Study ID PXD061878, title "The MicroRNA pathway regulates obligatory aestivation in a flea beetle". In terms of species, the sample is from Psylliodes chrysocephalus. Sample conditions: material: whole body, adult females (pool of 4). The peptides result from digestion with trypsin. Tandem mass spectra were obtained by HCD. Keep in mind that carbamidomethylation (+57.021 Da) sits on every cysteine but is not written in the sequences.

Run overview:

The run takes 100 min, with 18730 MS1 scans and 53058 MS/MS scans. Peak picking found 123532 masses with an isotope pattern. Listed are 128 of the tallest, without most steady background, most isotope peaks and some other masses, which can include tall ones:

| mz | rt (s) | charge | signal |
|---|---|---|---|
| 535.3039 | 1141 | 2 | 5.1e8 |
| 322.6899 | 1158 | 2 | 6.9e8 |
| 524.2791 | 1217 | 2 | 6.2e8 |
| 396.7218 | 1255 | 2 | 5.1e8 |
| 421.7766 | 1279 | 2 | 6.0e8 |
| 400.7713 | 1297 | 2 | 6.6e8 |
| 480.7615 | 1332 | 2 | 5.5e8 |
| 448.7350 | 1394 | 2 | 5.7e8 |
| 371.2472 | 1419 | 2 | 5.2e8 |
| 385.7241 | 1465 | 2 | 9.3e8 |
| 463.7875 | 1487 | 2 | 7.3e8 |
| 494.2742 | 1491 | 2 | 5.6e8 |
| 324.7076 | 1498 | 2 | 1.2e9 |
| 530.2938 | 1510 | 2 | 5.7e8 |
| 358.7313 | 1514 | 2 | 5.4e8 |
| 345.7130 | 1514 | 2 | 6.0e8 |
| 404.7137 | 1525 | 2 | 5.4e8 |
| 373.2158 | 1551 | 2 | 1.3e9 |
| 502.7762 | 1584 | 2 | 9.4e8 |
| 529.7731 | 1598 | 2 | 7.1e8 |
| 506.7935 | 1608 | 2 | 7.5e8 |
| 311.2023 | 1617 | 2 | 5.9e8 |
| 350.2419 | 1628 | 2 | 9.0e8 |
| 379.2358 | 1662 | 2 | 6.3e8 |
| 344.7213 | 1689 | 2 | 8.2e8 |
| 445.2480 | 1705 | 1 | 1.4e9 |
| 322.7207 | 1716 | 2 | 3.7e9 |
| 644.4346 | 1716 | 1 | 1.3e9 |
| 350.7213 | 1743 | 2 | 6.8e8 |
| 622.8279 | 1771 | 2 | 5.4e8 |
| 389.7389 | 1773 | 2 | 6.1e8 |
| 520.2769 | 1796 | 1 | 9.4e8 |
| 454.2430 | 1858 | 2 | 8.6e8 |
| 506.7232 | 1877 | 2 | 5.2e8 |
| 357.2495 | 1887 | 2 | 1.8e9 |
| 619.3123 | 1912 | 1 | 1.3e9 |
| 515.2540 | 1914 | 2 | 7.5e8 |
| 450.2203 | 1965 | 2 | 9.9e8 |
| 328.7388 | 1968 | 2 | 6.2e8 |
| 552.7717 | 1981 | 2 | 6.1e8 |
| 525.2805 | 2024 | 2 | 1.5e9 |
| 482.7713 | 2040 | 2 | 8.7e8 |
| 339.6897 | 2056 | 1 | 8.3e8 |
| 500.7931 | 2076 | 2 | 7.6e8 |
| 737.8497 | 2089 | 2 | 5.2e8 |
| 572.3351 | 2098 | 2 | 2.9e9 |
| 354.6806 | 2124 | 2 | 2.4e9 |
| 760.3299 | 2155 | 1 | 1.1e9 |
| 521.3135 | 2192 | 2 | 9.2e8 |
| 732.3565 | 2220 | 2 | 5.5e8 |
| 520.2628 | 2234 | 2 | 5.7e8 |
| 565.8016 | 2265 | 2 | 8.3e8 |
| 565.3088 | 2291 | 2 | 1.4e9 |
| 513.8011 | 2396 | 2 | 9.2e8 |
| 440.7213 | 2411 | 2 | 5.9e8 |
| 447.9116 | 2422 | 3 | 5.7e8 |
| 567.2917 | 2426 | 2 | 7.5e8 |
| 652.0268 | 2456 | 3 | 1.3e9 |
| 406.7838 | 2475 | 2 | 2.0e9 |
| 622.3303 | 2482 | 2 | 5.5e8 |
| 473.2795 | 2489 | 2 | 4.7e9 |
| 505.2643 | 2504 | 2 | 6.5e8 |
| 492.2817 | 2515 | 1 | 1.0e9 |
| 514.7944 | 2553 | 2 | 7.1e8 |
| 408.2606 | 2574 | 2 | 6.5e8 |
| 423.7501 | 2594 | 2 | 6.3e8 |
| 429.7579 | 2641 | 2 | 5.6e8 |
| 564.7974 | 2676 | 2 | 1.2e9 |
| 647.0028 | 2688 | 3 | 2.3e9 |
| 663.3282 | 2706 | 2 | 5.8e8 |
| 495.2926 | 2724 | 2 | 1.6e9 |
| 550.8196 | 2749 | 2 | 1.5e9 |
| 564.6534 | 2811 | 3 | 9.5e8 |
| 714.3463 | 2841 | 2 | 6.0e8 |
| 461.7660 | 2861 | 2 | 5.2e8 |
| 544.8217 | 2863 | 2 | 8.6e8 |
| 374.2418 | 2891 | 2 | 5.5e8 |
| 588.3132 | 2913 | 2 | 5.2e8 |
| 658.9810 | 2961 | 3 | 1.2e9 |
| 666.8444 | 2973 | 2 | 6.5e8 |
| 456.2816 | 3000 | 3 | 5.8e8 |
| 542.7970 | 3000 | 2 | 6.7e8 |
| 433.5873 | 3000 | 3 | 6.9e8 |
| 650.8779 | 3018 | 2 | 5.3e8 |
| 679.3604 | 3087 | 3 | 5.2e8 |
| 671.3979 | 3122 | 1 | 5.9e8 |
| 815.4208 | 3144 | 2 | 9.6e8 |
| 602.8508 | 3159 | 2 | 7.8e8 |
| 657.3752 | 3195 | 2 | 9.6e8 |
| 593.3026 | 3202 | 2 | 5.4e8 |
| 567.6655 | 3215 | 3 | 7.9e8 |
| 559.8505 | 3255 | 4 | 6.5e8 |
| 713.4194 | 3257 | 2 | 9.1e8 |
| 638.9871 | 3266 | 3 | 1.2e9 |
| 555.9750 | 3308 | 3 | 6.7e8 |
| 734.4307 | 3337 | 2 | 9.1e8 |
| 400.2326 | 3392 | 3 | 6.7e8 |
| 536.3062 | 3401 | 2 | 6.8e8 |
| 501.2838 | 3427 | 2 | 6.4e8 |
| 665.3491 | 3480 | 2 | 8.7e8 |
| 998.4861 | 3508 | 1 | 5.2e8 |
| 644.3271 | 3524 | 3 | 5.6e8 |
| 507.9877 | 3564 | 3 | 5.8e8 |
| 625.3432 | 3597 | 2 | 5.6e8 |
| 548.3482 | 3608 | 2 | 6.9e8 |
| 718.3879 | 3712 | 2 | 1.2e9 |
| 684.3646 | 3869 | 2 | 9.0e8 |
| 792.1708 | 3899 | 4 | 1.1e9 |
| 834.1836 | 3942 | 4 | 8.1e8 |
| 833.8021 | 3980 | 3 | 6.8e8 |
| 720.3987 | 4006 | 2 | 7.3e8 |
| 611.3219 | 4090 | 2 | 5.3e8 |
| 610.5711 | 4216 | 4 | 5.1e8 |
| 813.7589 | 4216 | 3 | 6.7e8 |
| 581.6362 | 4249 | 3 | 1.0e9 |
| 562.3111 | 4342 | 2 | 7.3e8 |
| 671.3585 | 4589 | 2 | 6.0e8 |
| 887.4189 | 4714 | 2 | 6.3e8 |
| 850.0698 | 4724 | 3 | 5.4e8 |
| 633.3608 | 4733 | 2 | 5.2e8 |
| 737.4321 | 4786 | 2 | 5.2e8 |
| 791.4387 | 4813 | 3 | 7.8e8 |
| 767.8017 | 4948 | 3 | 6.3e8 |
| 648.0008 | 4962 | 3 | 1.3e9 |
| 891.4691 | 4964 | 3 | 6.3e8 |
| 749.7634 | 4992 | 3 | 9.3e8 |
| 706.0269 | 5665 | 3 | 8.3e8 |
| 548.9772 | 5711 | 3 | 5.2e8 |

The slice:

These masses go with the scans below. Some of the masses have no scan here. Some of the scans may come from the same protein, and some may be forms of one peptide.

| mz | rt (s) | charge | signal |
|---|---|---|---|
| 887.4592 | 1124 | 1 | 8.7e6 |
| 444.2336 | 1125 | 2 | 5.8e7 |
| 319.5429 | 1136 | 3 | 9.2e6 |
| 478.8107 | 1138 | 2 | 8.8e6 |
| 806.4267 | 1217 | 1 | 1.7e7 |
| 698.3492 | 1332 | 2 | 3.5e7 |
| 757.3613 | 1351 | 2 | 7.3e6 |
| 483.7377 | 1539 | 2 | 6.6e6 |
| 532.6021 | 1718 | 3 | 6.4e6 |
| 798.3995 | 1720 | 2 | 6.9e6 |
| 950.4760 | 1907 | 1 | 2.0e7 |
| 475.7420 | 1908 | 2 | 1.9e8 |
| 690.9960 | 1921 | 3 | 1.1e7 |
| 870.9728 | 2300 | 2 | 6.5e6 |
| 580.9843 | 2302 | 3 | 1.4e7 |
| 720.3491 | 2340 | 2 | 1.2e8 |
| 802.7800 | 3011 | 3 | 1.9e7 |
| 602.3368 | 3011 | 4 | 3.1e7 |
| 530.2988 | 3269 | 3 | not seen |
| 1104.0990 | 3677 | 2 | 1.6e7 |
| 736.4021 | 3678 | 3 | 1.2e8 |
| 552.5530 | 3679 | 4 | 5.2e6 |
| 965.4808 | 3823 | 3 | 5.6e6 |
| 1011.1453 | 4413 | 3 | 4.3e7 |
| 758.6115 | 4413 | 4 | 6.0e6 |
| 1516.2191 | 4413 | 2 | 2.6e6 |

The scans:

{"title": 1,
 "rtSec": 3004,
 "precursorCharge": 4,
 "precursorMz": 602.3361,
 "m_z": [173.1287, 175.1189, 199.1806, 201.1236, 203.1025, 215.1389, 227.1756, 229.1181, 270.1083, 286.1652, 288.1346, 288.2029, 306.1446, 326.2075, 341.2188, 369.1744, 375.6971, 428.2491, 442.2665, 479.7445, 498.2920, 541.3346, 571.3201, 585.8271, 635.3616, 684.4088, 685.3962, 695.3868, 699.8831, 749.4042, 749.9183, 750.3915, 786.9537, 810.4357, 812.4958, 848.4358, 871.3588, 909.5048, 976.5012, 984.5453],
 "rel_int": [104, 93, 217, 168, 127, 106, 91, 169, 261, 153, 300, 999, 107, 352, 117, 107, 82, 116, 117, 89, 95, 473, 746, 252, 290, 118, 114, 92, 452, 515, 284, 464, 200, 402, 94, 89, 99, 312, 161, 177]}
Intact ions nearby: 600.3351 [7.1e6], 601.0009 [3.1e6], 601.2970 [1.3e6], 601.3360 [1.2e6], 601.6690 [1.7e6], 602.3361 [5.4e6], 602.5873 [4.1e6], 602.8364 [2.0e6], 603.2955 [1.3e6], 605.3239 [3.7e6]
Proposed peptides:
* AKEIVPGDVVEVSVGDKIPADIR 0.99
From: Calcium-transporting ATPase (PSYICH_LOCUS15424, A0A9P0DBF1)
Explained peaks: {"y2+": 288.20, "y5+": 571.32, "b5+": 541.33, "y13++": 699.88, "b8+": 810.44, "b9+": 909.50, "y12++": 635.36, "internal PGD": 270.11, "y11++": 585.83, "y9+": 984.55, "internal VE": 229.12, "internal VE-CO": 201.12, "y5++": 286.17, "y6+": 684.41, "b4+": 442.27, "internal VPGD": 369.17, "y7+": 812.50, "y1+": 175.12}

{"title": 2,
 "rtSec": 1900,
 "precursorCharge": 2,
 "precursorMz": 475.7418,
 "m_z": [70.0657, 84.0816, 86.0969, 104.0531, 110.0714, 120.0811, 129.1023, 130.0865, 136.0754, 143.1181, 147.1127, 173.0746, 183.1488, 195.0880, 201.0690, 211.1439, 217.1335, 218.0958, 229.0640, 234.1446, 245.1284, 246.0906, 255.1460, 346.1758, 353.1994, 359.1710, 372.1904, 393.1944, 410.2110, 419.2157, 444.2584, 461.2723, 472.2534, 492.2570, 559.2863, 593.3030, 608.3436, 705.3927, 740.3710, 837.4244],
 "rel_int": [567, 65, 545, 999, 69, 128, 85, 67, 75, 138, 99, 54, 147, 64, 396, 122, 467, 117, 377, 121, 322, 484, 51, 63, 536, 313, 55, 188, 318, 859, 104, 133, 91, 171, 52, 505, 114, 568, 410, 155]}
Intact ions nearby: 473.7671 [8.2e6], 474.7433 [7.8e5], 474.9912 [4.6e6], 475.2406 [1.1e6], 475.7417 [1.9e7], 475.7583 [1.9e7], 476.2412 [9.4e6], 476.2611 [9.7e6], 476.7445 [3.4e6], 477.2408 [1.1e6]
Proposed peptides:
* MNPFNISK 0.99
From: Calcium-transporting ATPase (PSYICH_LOCUS15424, A0A9P0DBF1)
Explained peaks: {"imm. M": 104.05, "y6+": 705.39, "imm. P": 70.07, "imm. L/I": 86.10, "y6++": 353.20, "b2+": 246.09, "internal PF-CO": 217.13, "b2-NH3+": 229.06, "internal PF": 245.13, "internal NPF": 359.17, "y4+": 461.27, "imm. F": 120.08, "y2+": 234.14, "a2+": 218.10, "y5+": 608.34, "y1+": 147.11, "internal PFNI": 472.25, "y1-H2O+": 129.10, "y1-NH3+": 130.09, "imm. K-NH3": 84.08, "internal PFNIS": 559.29}

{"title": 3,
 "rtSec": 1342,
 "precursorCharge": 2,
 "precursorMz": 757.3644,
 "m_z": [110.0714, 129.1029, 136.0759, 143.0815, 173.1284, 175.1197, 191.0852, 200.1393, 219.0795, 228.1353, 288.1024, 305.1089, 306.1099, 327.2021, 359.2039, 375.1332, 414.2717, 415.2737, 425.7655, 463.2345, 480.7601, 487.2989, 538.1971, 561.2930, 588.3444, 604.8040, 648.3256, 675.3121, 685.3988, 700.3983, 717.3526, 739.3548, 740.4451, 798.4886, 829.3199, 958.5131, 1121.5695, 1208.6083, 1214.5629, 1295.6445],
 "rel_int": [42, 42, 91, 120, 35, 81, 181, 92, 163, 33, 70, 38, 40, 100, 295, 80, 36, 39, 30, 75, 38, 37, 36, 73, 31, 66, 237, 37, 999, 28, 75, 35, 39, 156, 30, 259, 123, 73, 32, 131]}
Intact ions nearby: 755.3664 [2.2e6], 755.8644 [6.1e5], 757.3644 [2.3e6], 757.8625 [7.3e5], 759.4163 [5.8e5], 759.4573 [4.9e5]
Proposed peptides:
* SMSSYCIPTKPSR 0.99
From: Calcium-transporting ATPase (PSYICH_LOCUS15424, A0A9P0DBF1)
Explained peaks: {"y6+": 685.40, "y3+": 359.20, "y8+": 958.51, "y11++": 648.33, "a2+": 191.09, "b2+": 219.08, "y7+": 798.49, "y11+": 1295.64, "y9+": 1121.57, "internal PTK": 327.20, "imm. Y": 136.08, "y1+": 175.12, "b4-H2O+": 375.13, "y9++": 561.29, "y10+": 1208.61, "b3-H2O+": 288.10, "y10++": 604.80, "b3+": 306.11, "y4+": 487.30, "b5-H2O+": 538.20, "y5+": 588.34, "b7+": 829.32}

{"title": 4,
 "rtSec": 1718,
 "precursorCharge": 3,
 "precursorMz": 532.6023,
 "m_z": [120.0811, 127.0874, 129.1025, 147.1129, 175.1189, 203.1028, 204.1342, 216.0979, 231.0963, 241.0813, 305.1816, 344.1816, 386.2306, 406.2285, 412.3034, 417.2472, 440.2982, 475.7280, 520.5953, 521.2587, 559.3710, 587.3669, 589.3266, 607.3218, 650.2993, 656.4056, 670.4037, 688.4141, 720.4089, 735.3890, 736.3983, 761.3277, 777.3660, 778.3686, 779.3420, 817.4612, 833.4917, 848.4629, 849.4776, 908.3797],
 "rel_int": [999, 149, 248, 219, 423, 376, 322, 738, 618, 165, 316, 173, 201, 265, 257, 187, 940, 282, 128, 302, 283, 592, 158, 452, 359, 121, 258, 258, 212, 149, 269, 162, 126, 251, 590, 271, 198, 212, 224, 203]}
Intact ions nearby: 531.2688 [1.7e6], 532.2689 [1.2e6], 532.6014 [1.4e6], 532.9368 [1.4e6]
Proposed peptides:
* RIGIFTEEEDTTGK 0.99
From: Calcium-transporting ATPase (PSYICH_LOCUS15424, A0A9P0DBF1)
Explained peaks: {"imm. F": 120.08, "b4+": 440.30, "internal TE": 231.10, "b5+": 587.37, "y7+": 779.34, "internal TT": 203.10, "y6+": 650.30, "y2+": 204.13, "y3+": 305.18, "y5+": 521.26, "a5+": 559.37, "b7+": 817.46, "y4+": 406.23, "b6-H2O+": 670.40, "b6+": 688.41, "a4+": 412.30, "y1-H2O+": 129.10, "y1+": 147.11, "y8+": 908.38, "y7-H2O+": 761.33, "b2-NH3++": 127.09}

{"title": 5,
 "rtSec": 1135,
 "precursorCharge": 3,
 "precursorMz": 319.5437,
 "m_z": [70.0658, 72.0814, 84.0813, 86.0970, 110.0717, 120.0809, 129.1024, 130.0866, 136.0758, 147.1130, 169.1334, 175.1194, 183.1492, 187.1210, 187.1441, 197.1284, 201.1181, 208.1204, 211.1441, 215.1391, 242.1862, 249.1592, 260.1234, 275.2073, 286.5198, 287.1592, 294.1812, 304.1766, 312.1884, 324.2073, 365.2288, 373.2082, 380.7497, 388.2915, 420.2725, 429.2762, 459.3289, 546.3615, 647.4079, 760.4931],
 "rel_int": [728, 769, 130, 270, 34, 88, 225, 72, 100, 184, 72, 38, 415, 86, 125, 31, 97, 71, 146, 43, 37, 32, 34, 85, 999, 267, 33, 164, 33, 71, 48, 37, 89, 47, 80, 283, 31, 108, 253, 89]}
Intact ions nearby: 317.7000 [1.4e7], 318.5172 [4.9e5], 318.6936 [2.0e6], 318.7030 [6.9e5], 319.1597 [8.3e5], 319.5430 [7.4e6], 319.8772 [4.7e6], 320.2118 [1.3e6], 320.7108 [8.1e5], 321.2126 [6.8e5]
Proposed peptides:
* VPLTSALKK 0.99
From: Calcium-transporting ATPase (PSYICH_LOCUS15424, A0A9P0DBF1)
Explained peaks: {"y8+++": 286.52, "imm. V": 72.08, "imm. P": 70.07, "internal PL-CO": 183.15, "y8++": 429.28, "imm. L/I": 86.10, "y6+": 647.41, "y1-H2O+": 129.10, "y1+": 147.11, "internal PL": 211.14, "imm. K-NH3": 84.08, "internal LT-CO": 187.14, "y5+": 546.36, "y7+": 760.49, "y7++": 380.75, "y2+": 275.21, "y8-H2O++": 420.27, "a2+": 169.13, "y1-NH3+": 130.09, "y6++": 324.21, "y3+": 388.29, "internal LT": 215.14, "internal LK": 242.19, "internal LTSA": 373.21, "internal TSA": 260.12, "b2+": 197.13, "y4+": 459.33}

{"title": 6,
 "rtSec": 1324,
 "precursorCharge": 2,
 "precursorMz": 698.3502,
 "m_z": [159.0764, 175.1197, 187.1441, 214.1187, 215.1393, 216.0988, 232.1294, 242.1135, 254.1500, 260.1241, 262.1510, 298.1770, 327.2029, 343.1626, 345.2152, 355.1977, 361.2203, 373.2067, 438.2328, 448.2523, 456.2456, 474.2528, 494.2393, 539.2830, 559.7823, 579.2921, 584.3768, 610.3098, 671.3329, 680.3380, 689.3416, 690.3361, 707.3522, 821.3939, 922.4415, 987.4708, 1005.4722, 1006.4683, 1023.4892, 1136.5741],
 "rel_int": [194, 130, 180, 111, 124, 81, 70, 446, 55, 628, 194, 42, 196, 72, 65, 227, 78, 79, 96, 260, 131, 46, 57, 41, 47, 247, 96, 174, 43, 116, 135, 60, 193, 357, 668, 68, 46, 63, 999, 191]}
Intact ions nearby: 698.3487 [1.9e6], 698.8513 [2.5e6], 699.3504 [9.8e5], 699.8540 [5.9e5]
Proposed peptides:
* TGTLTTNQMSVSR 0.99
From: Calcium-transporting ATPase (PSYICH_LOCUS15424, A0A9P0DBF1)
Explained peaks: {"y9+": 1023.49, "y8+": 922.44, "b3+": 260.12, "b3-H2O+": 242.11, "y7+": 821.39, "y4+": 448.25, "y5+": 579.29, "b4-H2O+": 355.20, "b2+": 159.08, "y2+": 262.15, "y6+": 707.35, "y10+": 1136.57, "internal TL-CO": 187.14, "y11-H2O++": 610.31, "b7+": 689.34, "b5-H2O+": 456.25, "y1+": 175.12, "internal TL": 215.14, "internal TN": 216.10, "b4+": 373.21, "y3+": 361.22, "a3+": 232.13, "a4+": 345.22, "y9-NH3+": 1006.47, "y10-H2O++": 559.78, "y9-H2O+": 1005.47, "b5+": 474.25, "b7-H2O+": 671.33}

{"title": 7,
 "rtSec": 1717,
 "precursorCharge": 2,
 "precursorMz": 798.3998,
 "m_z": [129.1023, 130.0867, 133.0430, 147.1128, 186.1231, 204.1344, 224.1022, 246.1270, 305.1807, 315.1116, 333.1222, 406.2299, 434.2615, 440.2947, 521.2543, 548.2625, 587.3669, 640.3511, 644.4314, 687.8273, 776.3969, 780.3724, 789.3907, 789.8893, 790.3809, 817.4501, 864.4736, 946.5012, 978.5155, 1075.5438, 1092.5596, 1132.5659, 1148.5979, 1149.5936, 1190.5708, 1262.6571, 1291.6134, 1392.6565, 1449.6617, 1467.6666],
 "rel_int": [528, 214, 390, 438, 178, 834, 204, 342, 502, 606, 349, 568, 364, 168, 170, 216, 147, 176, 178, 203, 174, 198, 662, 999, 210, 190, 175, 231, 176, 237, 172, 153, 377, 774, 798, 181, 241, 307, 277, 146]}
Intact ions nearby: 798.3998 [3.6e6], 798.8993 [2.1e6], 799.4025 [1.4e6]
Same neutral mass as scan 4, at another charge and at about the same time. The peaks in common include scan 4's b4+, b5+, b7+, y1+, y2+, y3+, y4+ and y5+.
Proposed peptides:
* RIGIFTEEEDTTGK 0.99
From: Calcium-transporting ATPase (PSYICH_LOCUS15424, A0A9P0DBF1)
Explained peaks: {"parent-NH3++": 789.89, "y2+": 204.13, "b10+": 1190.57, "parent-H2O++": 789.39, "y4+": 406.23, "y1-H2O+": 129.10, "y3+": 305.18, "y1+": 147.11, "b12+": 1392.66, "b13+": 1449.66, "b11+": 1291.61, "b9+": 1075.54, "b8+": 946.50, "y1-NH3+": 130.09, "b12-H2O++": 687.83, "b7+": 817.45, "y2-H2O+": 186.12, "y5+": 521.25, "b4+": 440.29, "b5+": 587.37}

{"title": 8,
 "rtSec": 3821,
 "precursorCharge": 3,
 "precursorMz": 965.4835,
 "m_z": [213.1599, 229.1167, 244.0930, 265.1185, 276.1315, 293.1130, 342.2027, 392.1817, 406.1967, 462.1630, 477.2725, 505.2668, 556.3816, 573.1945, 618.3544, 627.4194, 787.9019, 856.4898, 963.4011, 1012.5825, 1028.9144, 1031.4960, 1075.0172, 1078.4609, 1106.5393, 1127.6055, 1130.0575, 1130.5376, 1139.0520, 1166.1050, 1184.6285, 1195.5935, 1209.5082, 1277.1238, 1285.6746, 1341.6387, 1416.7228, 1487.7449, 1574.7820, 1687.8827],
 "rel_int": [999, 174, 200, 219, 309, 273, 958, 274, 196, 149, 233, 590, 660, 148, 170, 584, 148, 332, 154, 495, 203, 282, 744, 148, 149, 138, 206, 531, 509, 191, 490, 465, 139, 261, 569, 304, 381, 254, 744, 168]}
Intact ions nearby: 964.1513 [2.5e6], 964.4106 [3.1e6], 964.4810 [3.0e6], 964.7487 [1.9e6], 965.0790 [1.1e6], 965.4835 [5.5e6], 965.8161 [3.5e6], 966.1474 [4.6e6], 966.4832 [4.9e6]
Proposed peptides:
* IVEYLQSMNEISAMTGDGVNDAPALKK 0.99
From: Calcium-transporting ATPase (PSYICH_LOCUS15424, A0A9P0DBF1)
Explained peaks: {"b2+": 213.16, "b3+": 342.20, "y16+": 1574.78, "y21++": 1075.02, "y5+": 556.38, "b4+": 505.27, "y6+": 627.42, "y13+": 1285.67, "y22-NH3++": 1130.54, "y22++": 1139.05, "y10+": 1012.58, "y12+": 1184.63, "y23++": 1195.59, "y14+": 1416.72, "y8+": 856.49, "y25++": 1341.64, "y20++": 1031.50, "internal VEY": 392.18, "internal EY": 293.11, "y24++": 1277.12, "y15+": 1487.74, "a4+": 477.27, "internal EY-CO": 265.12, "y22-H2O++": 1130.06, "internal NE": 244.09, "internal EYL": 406.20, "internal VE": 229.12, "b5+": 618.35, "y17+": 1687.88, "internal SMNE": 462.16, "y16++": 787.90, "y11+": 1127.61}

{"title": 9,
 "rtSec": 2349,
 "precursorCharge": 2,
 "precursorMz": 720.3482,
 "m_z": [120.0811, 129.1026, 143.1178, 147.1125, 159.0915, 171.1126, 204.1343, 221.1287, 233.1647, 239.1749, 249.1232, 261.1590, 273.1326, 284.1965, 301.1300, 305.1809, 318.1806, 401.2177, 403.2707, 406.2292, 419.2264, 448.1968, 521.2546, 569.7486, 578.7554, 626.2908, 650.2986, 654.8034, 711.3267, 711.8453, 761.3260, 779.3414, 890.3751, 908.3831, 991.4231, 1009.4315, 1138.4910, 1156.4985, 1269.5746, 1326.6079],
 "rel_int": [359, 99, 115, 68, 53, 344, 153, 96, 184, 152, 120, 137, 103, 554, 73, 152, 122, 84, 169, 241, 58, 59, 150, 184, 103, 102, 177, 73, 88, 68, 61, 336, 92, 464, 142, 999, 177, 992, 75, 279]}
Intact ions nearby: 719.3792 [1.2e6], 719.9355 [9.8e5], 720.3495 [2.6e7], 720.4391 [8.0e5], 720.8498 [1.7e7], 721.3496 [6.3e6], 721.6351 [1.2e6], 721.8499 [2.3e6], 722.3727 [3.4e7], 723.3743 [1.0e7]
Against scan 7, this peptide measures about 156.10 Da lighter. Recurring here: that scan's y1+, y2+, y3+, y4+ and y5+. Moved by the same mass: scan 7's b4+ to 284.20 (b3+ here).
Proposed peptides:
* IGIFTEEEDTTGK 0.99
From: Calcium-transporting ATPase (PSYICH_LOCUS15424, A0A9P0DBF1)
Explained peaks: {"y9+": 1009.43, "y10+": 1156.50, "b3+": 284.20, "y8+": 908.38, "imm. F": 120.08, "b2+": 171.11, "y7+": 779.34, "y12+": 1326.61, "y4+": 406.23, "internal IF-CO": 233.16, "y10-H2O++": 569.75, "y6+": 650.30, "y10-H2O+": 1138.49, "y2+": 204.13, "y3+": 305.18, "y5+": 521.25, "y9-H2O+": 991.42, "internal IF": 261.16, "internal GIF": 318.18, "internal FT": 249.12, "a2+": 143.12, "y10++": 578.76, "y11-H2O++": 626.29, "y1-H2O+": 129.10, "internal FT-CO": 221.13, "y8-H2O+": 890.38, "y11+": 1269.57, "y12-H2O++": 654.80, "y1+": 147.11, "y7-H2O+": 761.33, "internal GIFT": 419.23}

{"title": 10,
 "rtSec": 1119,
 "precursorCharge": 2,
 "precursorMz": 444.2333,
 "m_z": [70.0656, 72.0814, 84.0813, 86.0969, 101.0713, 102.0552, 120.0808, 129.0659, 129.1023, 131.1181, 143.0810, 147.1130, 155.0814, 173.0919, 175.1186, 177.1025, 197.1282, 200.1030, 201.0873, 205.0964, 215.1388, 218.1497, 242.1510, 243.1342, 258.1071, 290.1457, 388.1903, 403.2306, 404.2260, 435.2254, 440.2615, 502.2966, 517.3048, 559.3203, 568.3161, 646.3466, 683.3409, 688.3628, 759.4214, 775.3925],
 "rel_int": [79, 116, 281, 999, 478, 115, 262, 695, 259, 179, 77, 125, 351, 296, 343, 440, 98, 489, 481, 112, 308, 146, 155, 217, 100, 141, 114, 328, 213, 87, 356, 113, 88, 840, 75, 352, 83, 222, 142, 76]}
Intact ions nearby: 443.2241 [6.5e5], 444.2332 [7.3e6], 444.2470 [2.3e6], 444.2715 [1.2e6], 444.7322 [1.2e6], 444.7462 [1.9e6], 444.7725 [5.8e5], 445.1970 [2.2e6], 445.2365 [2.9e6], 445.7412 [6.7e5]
Proposed peptides:
* GAAEGVLDR 0.99
From: Calcium-transporting ATPase (PSYICH_LOCUS15424, A0A9P0DBF1)
Explained peaks: {"imm. L/I": 86.10, "y5+": 559.32, "b2+": 129.07, "b3+": 200.10, "internal AE": 201.09, "a2+": 101.07, "y1+": 175.12, "y3+": 403.23, "internal AE-CO": 173.09, "y6+": 688.36, "y2+": 290.15, "imm. V": 72.08, "imm. E": 102.06, "y4+": 502.30, "internal AEG": 258.11, "parent-H2O++": 435.23, "internal AA": 143.08}

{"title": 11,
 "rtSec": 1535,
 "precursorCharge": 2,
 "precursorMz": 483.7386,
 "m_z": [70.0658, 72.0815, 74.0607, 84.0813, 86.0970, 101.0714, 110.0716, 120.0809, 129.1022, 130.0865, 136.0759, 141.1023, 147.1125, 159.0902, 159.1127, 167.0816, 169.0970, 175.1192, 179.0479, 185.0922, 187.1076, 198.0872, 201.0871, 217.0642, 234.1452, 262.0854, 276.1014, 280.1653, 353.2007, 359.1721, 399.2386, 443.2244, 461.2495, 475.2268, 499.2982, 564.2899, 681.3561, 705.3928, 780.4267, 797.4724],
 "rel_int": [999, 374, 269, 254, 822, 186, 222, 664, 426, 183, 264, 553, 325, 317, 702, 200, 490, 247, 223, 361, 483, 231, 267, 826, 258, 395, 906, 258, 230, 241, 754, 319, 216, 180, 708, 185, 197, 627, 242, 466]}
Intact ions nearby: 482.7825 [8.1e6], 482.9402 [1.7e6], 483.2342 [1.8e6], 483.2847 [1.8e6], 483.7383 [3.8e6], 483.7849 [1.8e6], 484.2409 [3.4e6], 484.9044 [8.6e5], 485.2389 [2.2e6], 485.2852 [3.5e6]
Against scan 2, the neutral mass is about 15.99 Da heavier. Shared peaks include that scan's y1+, y2+, y6+ and y6++. Shifted by that mass: scan 2's b2+ to 262.09.
Proposed peptides:
* M[Oxidation]NPFNISK 0.90
From: Calcium-transporting ATPase (PSYICH_LOCUS15424, A0A9P0DBF1)
Explained peaks: {"imm. P": 70.07, "imm. L/I": 86.10, "imm. F": 120.08, "y6+": 705.39, "y1-H2O+": 129.10, "b2+": 262.09, "y1+": 147.11, "y2+": 234.15, "imm. K-NH3": 84.08, "internal NPF": 359.17, "b2-CH4SO+": 198.09, "y6++": 353.20, "y1-NH3+": 130.09, "parent-NH3++": 475.23}

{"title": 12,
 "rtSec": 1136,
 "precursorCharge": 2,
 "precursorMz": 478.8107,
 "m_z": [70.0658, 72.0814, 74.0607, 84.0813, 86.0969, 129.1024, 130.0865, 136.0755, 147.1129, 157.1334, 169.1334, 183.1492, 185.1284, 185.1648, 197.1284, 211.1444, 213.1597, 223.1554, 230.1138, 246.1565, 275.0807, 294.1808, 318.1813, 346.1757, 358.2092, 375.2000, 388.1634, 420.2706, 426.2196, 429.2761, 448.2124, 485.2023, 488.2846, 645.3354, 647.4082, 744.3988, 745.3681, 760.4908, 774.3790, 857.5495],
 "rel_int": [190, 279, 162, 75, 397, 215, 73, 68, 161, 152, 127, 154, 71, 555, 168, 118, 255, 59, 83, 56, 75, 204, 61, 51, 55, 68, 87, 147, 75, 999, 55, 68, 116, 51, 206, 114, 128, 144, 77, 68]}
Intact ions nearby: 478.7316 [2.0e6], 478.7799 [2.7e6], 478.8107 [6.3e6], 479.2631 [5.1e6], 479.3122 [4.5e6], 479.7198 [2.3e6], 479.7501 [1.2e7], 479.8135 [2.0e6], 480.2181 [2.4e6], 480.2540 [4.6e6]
The same neutral mass as scan 5, in a different charge state and at about the same time. Shared peaks include scan 5's b2+, y1+, y6+, y7+ and y8++.
Proposed peptides:
* VPLTSALKK 0.99
From: Calcium-transporting ATPase (PSYICH_LOCUS15424, A0A9P0DBF1)
Explained peaks: {"y8++": 429.28, "imm. L/I": 86.10, "imm. V": 72.08, "y1-H2O+": 129.10, "y6+": 647.41, "imm. P": 70.07, "b2+": 197.13, "imm. T": 74.06, "y1+": 147.11, "internal PL-CO": 183.15, "internal AL-CO": 157.13, "y8-H2O++": 420.27, "y7+": 760.49, "a2+": 169.13, "internal PL": 211.14, "imm. K-NH3": 84.08, "y1-NH3+": 130.09, "internal AL": 185.13, "y8+": 857.55}

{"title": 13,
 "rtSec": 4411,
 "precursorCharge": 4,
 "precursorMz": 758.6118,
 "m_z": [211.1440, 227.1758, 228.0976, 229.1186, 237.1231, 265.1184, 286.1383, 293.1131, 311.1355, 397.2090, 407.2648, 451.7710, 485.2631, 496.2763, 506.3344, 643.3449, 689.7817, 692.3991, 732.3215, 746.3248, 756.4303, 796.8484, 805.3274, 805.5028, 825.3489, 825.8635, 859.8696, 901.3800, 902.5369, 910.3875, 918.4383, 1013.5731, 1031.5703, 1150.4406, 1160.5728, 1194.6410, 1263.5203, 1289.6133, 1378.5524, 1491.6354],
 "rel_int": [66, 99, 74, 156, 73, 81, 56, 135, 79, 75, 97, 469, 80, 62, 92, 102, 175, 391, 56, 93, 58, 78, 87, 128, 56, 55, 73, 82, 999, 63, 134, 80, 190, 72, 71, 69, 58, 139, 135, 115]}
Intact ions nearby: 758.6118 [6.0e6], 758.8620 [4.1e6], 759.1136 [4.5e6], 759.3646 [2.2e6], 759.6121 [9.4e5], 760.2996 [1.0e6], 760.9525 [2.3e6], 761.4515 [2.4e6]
Proposed peptides:
* VEGNDSSFHEFEITGSTYEPIGEVFLK 0.90
From: Calcium-transporting ATPase (PSYICH_LOCUS15424, A0A9P0DBF1)
Explained peaks: {"y8+": 902.54, "y8++": 451.77, "y6+": 692.40, "y9+": 1031.57, "b12++": 689.78, "b2+": 229.12, "internal YE": 293.11, "b12+": 1378.55, "b13+": 1491.64, "internal PIGEVF": 643.34, "y3+": 407.26, "b13++": 746.32, "y4+": 506.33, "internal TY": 265.12, "y9-H2O+": 1013.57, "b14++": 796.85, "internal EPIG": 397.21, "internal TY-CO": 237.12, "b16-H2O++": 859.87, "y10+": 1194.64, "internal PI": 211.14, "b17-H2O++": 910.39, "internal PIGEV": 496.28, "b3+": 286.14, "b15++": 825.35}

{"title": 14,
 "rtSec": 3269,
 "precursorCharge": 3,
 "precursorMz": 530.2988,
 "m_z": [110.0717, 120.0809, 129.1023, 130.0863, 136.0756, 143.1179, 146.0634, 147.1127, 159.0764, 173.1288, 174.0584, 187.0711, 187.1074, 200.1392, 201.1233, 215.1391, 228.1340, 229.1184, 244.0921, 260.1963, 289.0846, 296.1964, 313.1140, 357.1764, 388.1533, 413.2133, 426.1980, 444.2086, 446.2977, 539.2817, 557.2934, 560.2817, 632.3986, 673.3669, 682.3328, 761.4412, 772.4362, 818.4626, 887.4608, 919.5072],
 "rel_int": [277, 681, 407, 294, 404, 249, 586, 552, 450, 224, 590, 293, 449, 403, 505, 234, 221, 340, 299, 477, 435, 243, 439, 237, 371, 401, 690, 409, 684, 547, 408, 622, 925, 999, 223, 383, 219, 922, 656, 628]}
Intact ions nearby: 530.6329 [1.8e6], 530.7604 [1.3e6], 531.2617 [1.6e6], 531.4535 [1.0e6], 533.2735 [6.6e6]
Proposed peptides:
* IDQSILTGESVSVIK 0.99
From: Calcium-transporting ATPase (PSYICH_LOCUS15424, A0A9P0DBF1)
Explained peaks: {"y6+": 632.40, "y8+": 818.46, "b4-H2O+": 426.20, "y4+": 446.30, "y9+": 919.51, "y1+": 147.11, "b5-H2O+": 539.28, "a2+": 201.12, "y2+": 260.20, "internal TG": 159.08, "internal SV": 187.11, "b4+": 444.21, "b5+": 557.29, "y1-H2O+": 129.10, "y7+": 761.44, "b2+": 229.12, "internal DQ": 244.09, "y1-NH3+": 130.09, "internal GE": 187.07, "b3+": 357.18, "y4-NH3++": 215.14}

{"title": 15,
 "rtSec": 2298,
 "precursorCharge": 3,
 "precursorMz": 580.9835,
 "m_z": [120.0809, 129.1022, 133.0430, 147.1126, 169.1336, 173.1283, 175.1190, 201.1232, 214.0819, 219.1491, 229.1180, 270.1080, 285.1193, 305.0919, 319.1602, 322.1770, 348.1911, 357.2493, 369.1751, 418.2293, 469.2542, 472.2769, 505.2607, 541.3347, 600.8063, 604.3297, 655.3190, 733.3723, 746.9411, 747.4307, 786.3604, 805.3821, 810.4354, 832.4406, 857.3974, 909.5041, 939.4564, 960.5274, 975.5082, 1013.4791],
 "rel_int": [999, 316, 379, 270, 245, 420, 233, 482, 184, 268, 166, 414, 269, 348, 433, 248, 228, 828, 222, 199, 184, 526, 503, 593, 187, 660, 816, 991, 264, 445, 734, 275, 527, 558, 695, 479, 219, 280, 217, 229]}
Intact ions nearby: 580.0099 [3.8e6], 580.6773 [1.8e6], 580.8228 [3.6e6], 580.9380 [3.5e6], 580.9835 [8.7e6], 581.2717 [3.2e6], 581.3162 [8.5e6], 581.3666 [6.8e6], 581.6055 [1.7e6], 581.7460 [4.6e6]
Relative to scan 1, the neutral mass is about 665.39 Da lighter. Recurring here: that scan's b5+, b8+ and b9+. Shifted by that mass: scan 1's y7+ to 147.11 (y1+ here), y9+ to 319.16 (y3+ here).
Proposed peptides:
* AKEIVPGDVVEVSVGDK 0.99
From: Calcium-transporting ATPase (PSYICH_LOCUS15424, A0A9P0DBF1)
Explained peaks: {"y7+": 733.37, "y6+": 604.33, "b5+": 541.33, "y8+": 832.44, "b8+": 810.44, "y5+": 505.26, "b9+": 909.50, "y3+": 319.16, "internal PGD": 270.11, "y1-H2O+": 129.10, "y1+": 147.11, "internal VPGD": 369.18, "y4+": 418.23, "y12++": 600.81}

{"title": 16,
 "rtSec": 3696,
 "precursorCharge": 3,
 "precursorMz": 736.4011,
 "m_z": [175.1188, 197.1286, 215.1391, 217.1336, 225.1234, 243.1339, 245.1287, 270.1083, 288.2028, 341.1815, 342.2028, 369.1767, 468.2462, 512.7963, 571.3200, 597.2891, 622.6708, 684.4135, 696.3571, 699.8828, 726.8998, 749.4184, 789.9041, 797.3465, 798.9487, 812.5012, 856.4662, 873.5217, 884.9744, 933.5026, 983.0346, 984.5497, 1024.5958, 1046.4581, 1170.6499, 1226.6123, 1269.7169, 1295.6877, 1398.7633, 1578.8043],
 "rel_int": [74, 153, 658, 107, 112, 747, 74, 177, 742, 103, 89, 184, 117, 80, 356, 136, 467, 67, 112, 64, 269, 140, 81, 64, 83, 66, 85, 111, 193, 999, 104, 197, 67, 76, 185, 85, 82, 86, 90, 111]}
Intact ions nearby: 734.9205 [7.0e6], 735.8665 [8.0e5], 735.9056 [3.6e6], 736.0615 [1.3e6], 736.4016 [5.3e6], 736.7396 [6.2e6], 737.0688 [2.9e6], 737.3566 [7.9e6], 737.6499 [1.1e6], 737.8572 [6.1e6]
Compared with scan 1, the neutral mass is about 199.13 Da lighter. The peaks in common include that scan's y1+, y2+, y5+, y7+, y9+ and y13++. Shifted by that mass: that scan's b4+ to 243.13 (b2+ here), b5+ to 342.20 (b3+ here).
Proposed peptides:
* EIVPGDVVEVSVGDKIPADIR 0.99
From: Calcium-transporting ATPase (PSYICH_LOCUS15424, A0A9P0DBF1)
Explained peaks: {"y18++": 933.50, "b2+": 243.13, "y2+": 288.20, "a2+": 215.14, "y18+++": 622.67, "y5+": 571.32, "y9+": 984.55, "y17++": 884.97, "y11+": 1170.65, "internal VPGD": 369.18, "internal PGD": 270.11, "internal VP": 197.13, "y14++": 749.42, "internal PGDVVE": 597.29, "internal PGDVV": 468.25, "b2-H2O+": 225.12, "y19++": 983.03, "y13+": 1398.76, "b3+": 342.20, "y16++": 856.47, "y15++": 798.95, "y12+": 1269.72, "y1+": 175.12, "y7+": 812.50, "y13++": 699.88}

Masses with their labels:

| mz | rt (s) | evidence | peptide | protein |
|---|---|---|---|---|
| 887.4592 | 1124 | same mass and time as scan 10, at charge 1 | GAAEGVLDR | Calcium-transporting ATPase (A0A9P0DBF1) |
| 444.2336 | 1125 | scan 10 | GAAEGVLDR | Calcium-transporting ATPase (A0A9P0DBF1) |
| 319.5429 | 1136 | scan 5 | VPLTSALKK | Calcium-transporting ATPase (A0A9P0DBF1) |
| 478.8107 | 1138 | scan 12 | VPLTSALKK | Calcium-transporting ATPase (A0A9P0DBF1) |
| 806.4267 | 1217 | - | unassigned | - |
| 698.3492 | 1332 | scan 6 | TGTLTTNQMSVSR | Calcium-transporting ATPase (A0A9P0DBF1) |
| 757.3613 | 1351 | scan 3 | SMSSYCIPTKPSR | Calcium-transporting ATPase (A0A9P0DBF1) |
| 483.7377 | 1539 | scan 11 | M[Oxidation]NPFNISK | Calcium-transporting ATPase (A0A9P0DBF1) |
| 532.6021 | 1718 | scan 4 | RIGIFTEEEDTTGK | Calcium-transporting ATPase (A0A9P0DBF1) |
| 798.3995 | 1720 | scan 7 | RIGIFTEEEDTTGK | Calcium-transporting ATPase (A0A9P0DBF1) |
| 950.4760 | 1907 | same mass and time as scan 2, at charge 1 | MNPFNISK | Calcium-transporting ATPase (A0A9P0DBF1) |
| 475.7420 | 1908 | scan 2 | MNPFNISK | Calcium-transporting ATPase (A0A9P0DBF1) |
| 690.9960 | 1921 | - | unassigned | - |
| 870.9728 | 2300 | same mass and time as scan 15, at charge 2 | AKEIVPGDVVEVSVGDK | Calcium-transporting ATPase (A0A9P0DBF1) |
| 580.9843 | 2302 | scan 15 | AKEIVPGDVVEVSVGDK | Calcium-transporting ATPase (A0A9P0DBF1) |
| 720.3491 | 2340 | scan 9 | IGIFTEEEDTTGK | Calcium-transporting ATPase (A0A9P0DBF1) |
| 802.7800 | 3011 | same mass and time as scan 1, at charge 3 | AKEIVPGDVVEVSVGDKIPADIR | Calcium-transporting ATPase (A0A9P0DBF1) |
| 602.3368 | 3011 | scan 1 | AKEIVPGDVVEVSVGDKIPADIR | Calcium-transporting ATPase (A0A9P0DBF1) |
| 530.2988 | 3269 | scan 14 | IDQSILTGESVSVIK | Calcium-transporting ATPase (A0A9P0DBF1) |
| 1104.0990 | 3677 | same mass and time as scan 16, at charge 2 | EIVPGDVVEVSVGDKIPADIR | Calcium-transporting ATPase (A0A9P0DBF1) |
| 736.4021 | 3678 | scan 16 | EIVPGDVVEVSVGDKIPADIR | Calcium-transporting ATPase (A0A9P0DBF1) |
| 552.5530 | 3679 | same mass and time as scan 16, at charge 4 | EIVPGDVVEVSVGDKIPADIR | Calcium-transporting ATPase (A0A9P0DBF1) |
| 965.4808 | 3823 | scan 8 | IVEYLQSMNEISAMTGDGVNDAPALKK | Calcium-transporting ATPase (A0A9P0DBF1) |
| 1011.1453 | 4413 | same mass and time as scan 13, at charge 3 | VEGNDSSFHEFEITGSTYEPIGEVFLK | Calcium-transporting ATPase (A0A9P0DBF1) |
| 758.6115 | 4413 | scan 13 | VEGNDSSFHEFEITGSTYEPIGEVFLK | Calcium-transporting ATPase (A0A9P0DBF1) |
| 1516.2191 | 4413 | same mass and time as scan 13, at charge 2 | VEGNDSSFHEFEITGSTYEPIGEVFLK | Calcium-transporting ATPase (A0A9P0DBF1) |

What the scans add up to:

- Scans 1, 2, 3, 4, 5, 6, 7, 8, 9, 10, 11, 12, 13, 14, 15 and 16: 13 peptides of Calcium-transporting ATPase (PSYICH_LOCUS15424, A0A9P0DBF1). These scans cover residues 142-164, 175-189, 353-365, 372-398, 452-459, 492-504, 515-523, 534-542, 637-650 and 686-712 of its 1001 residues.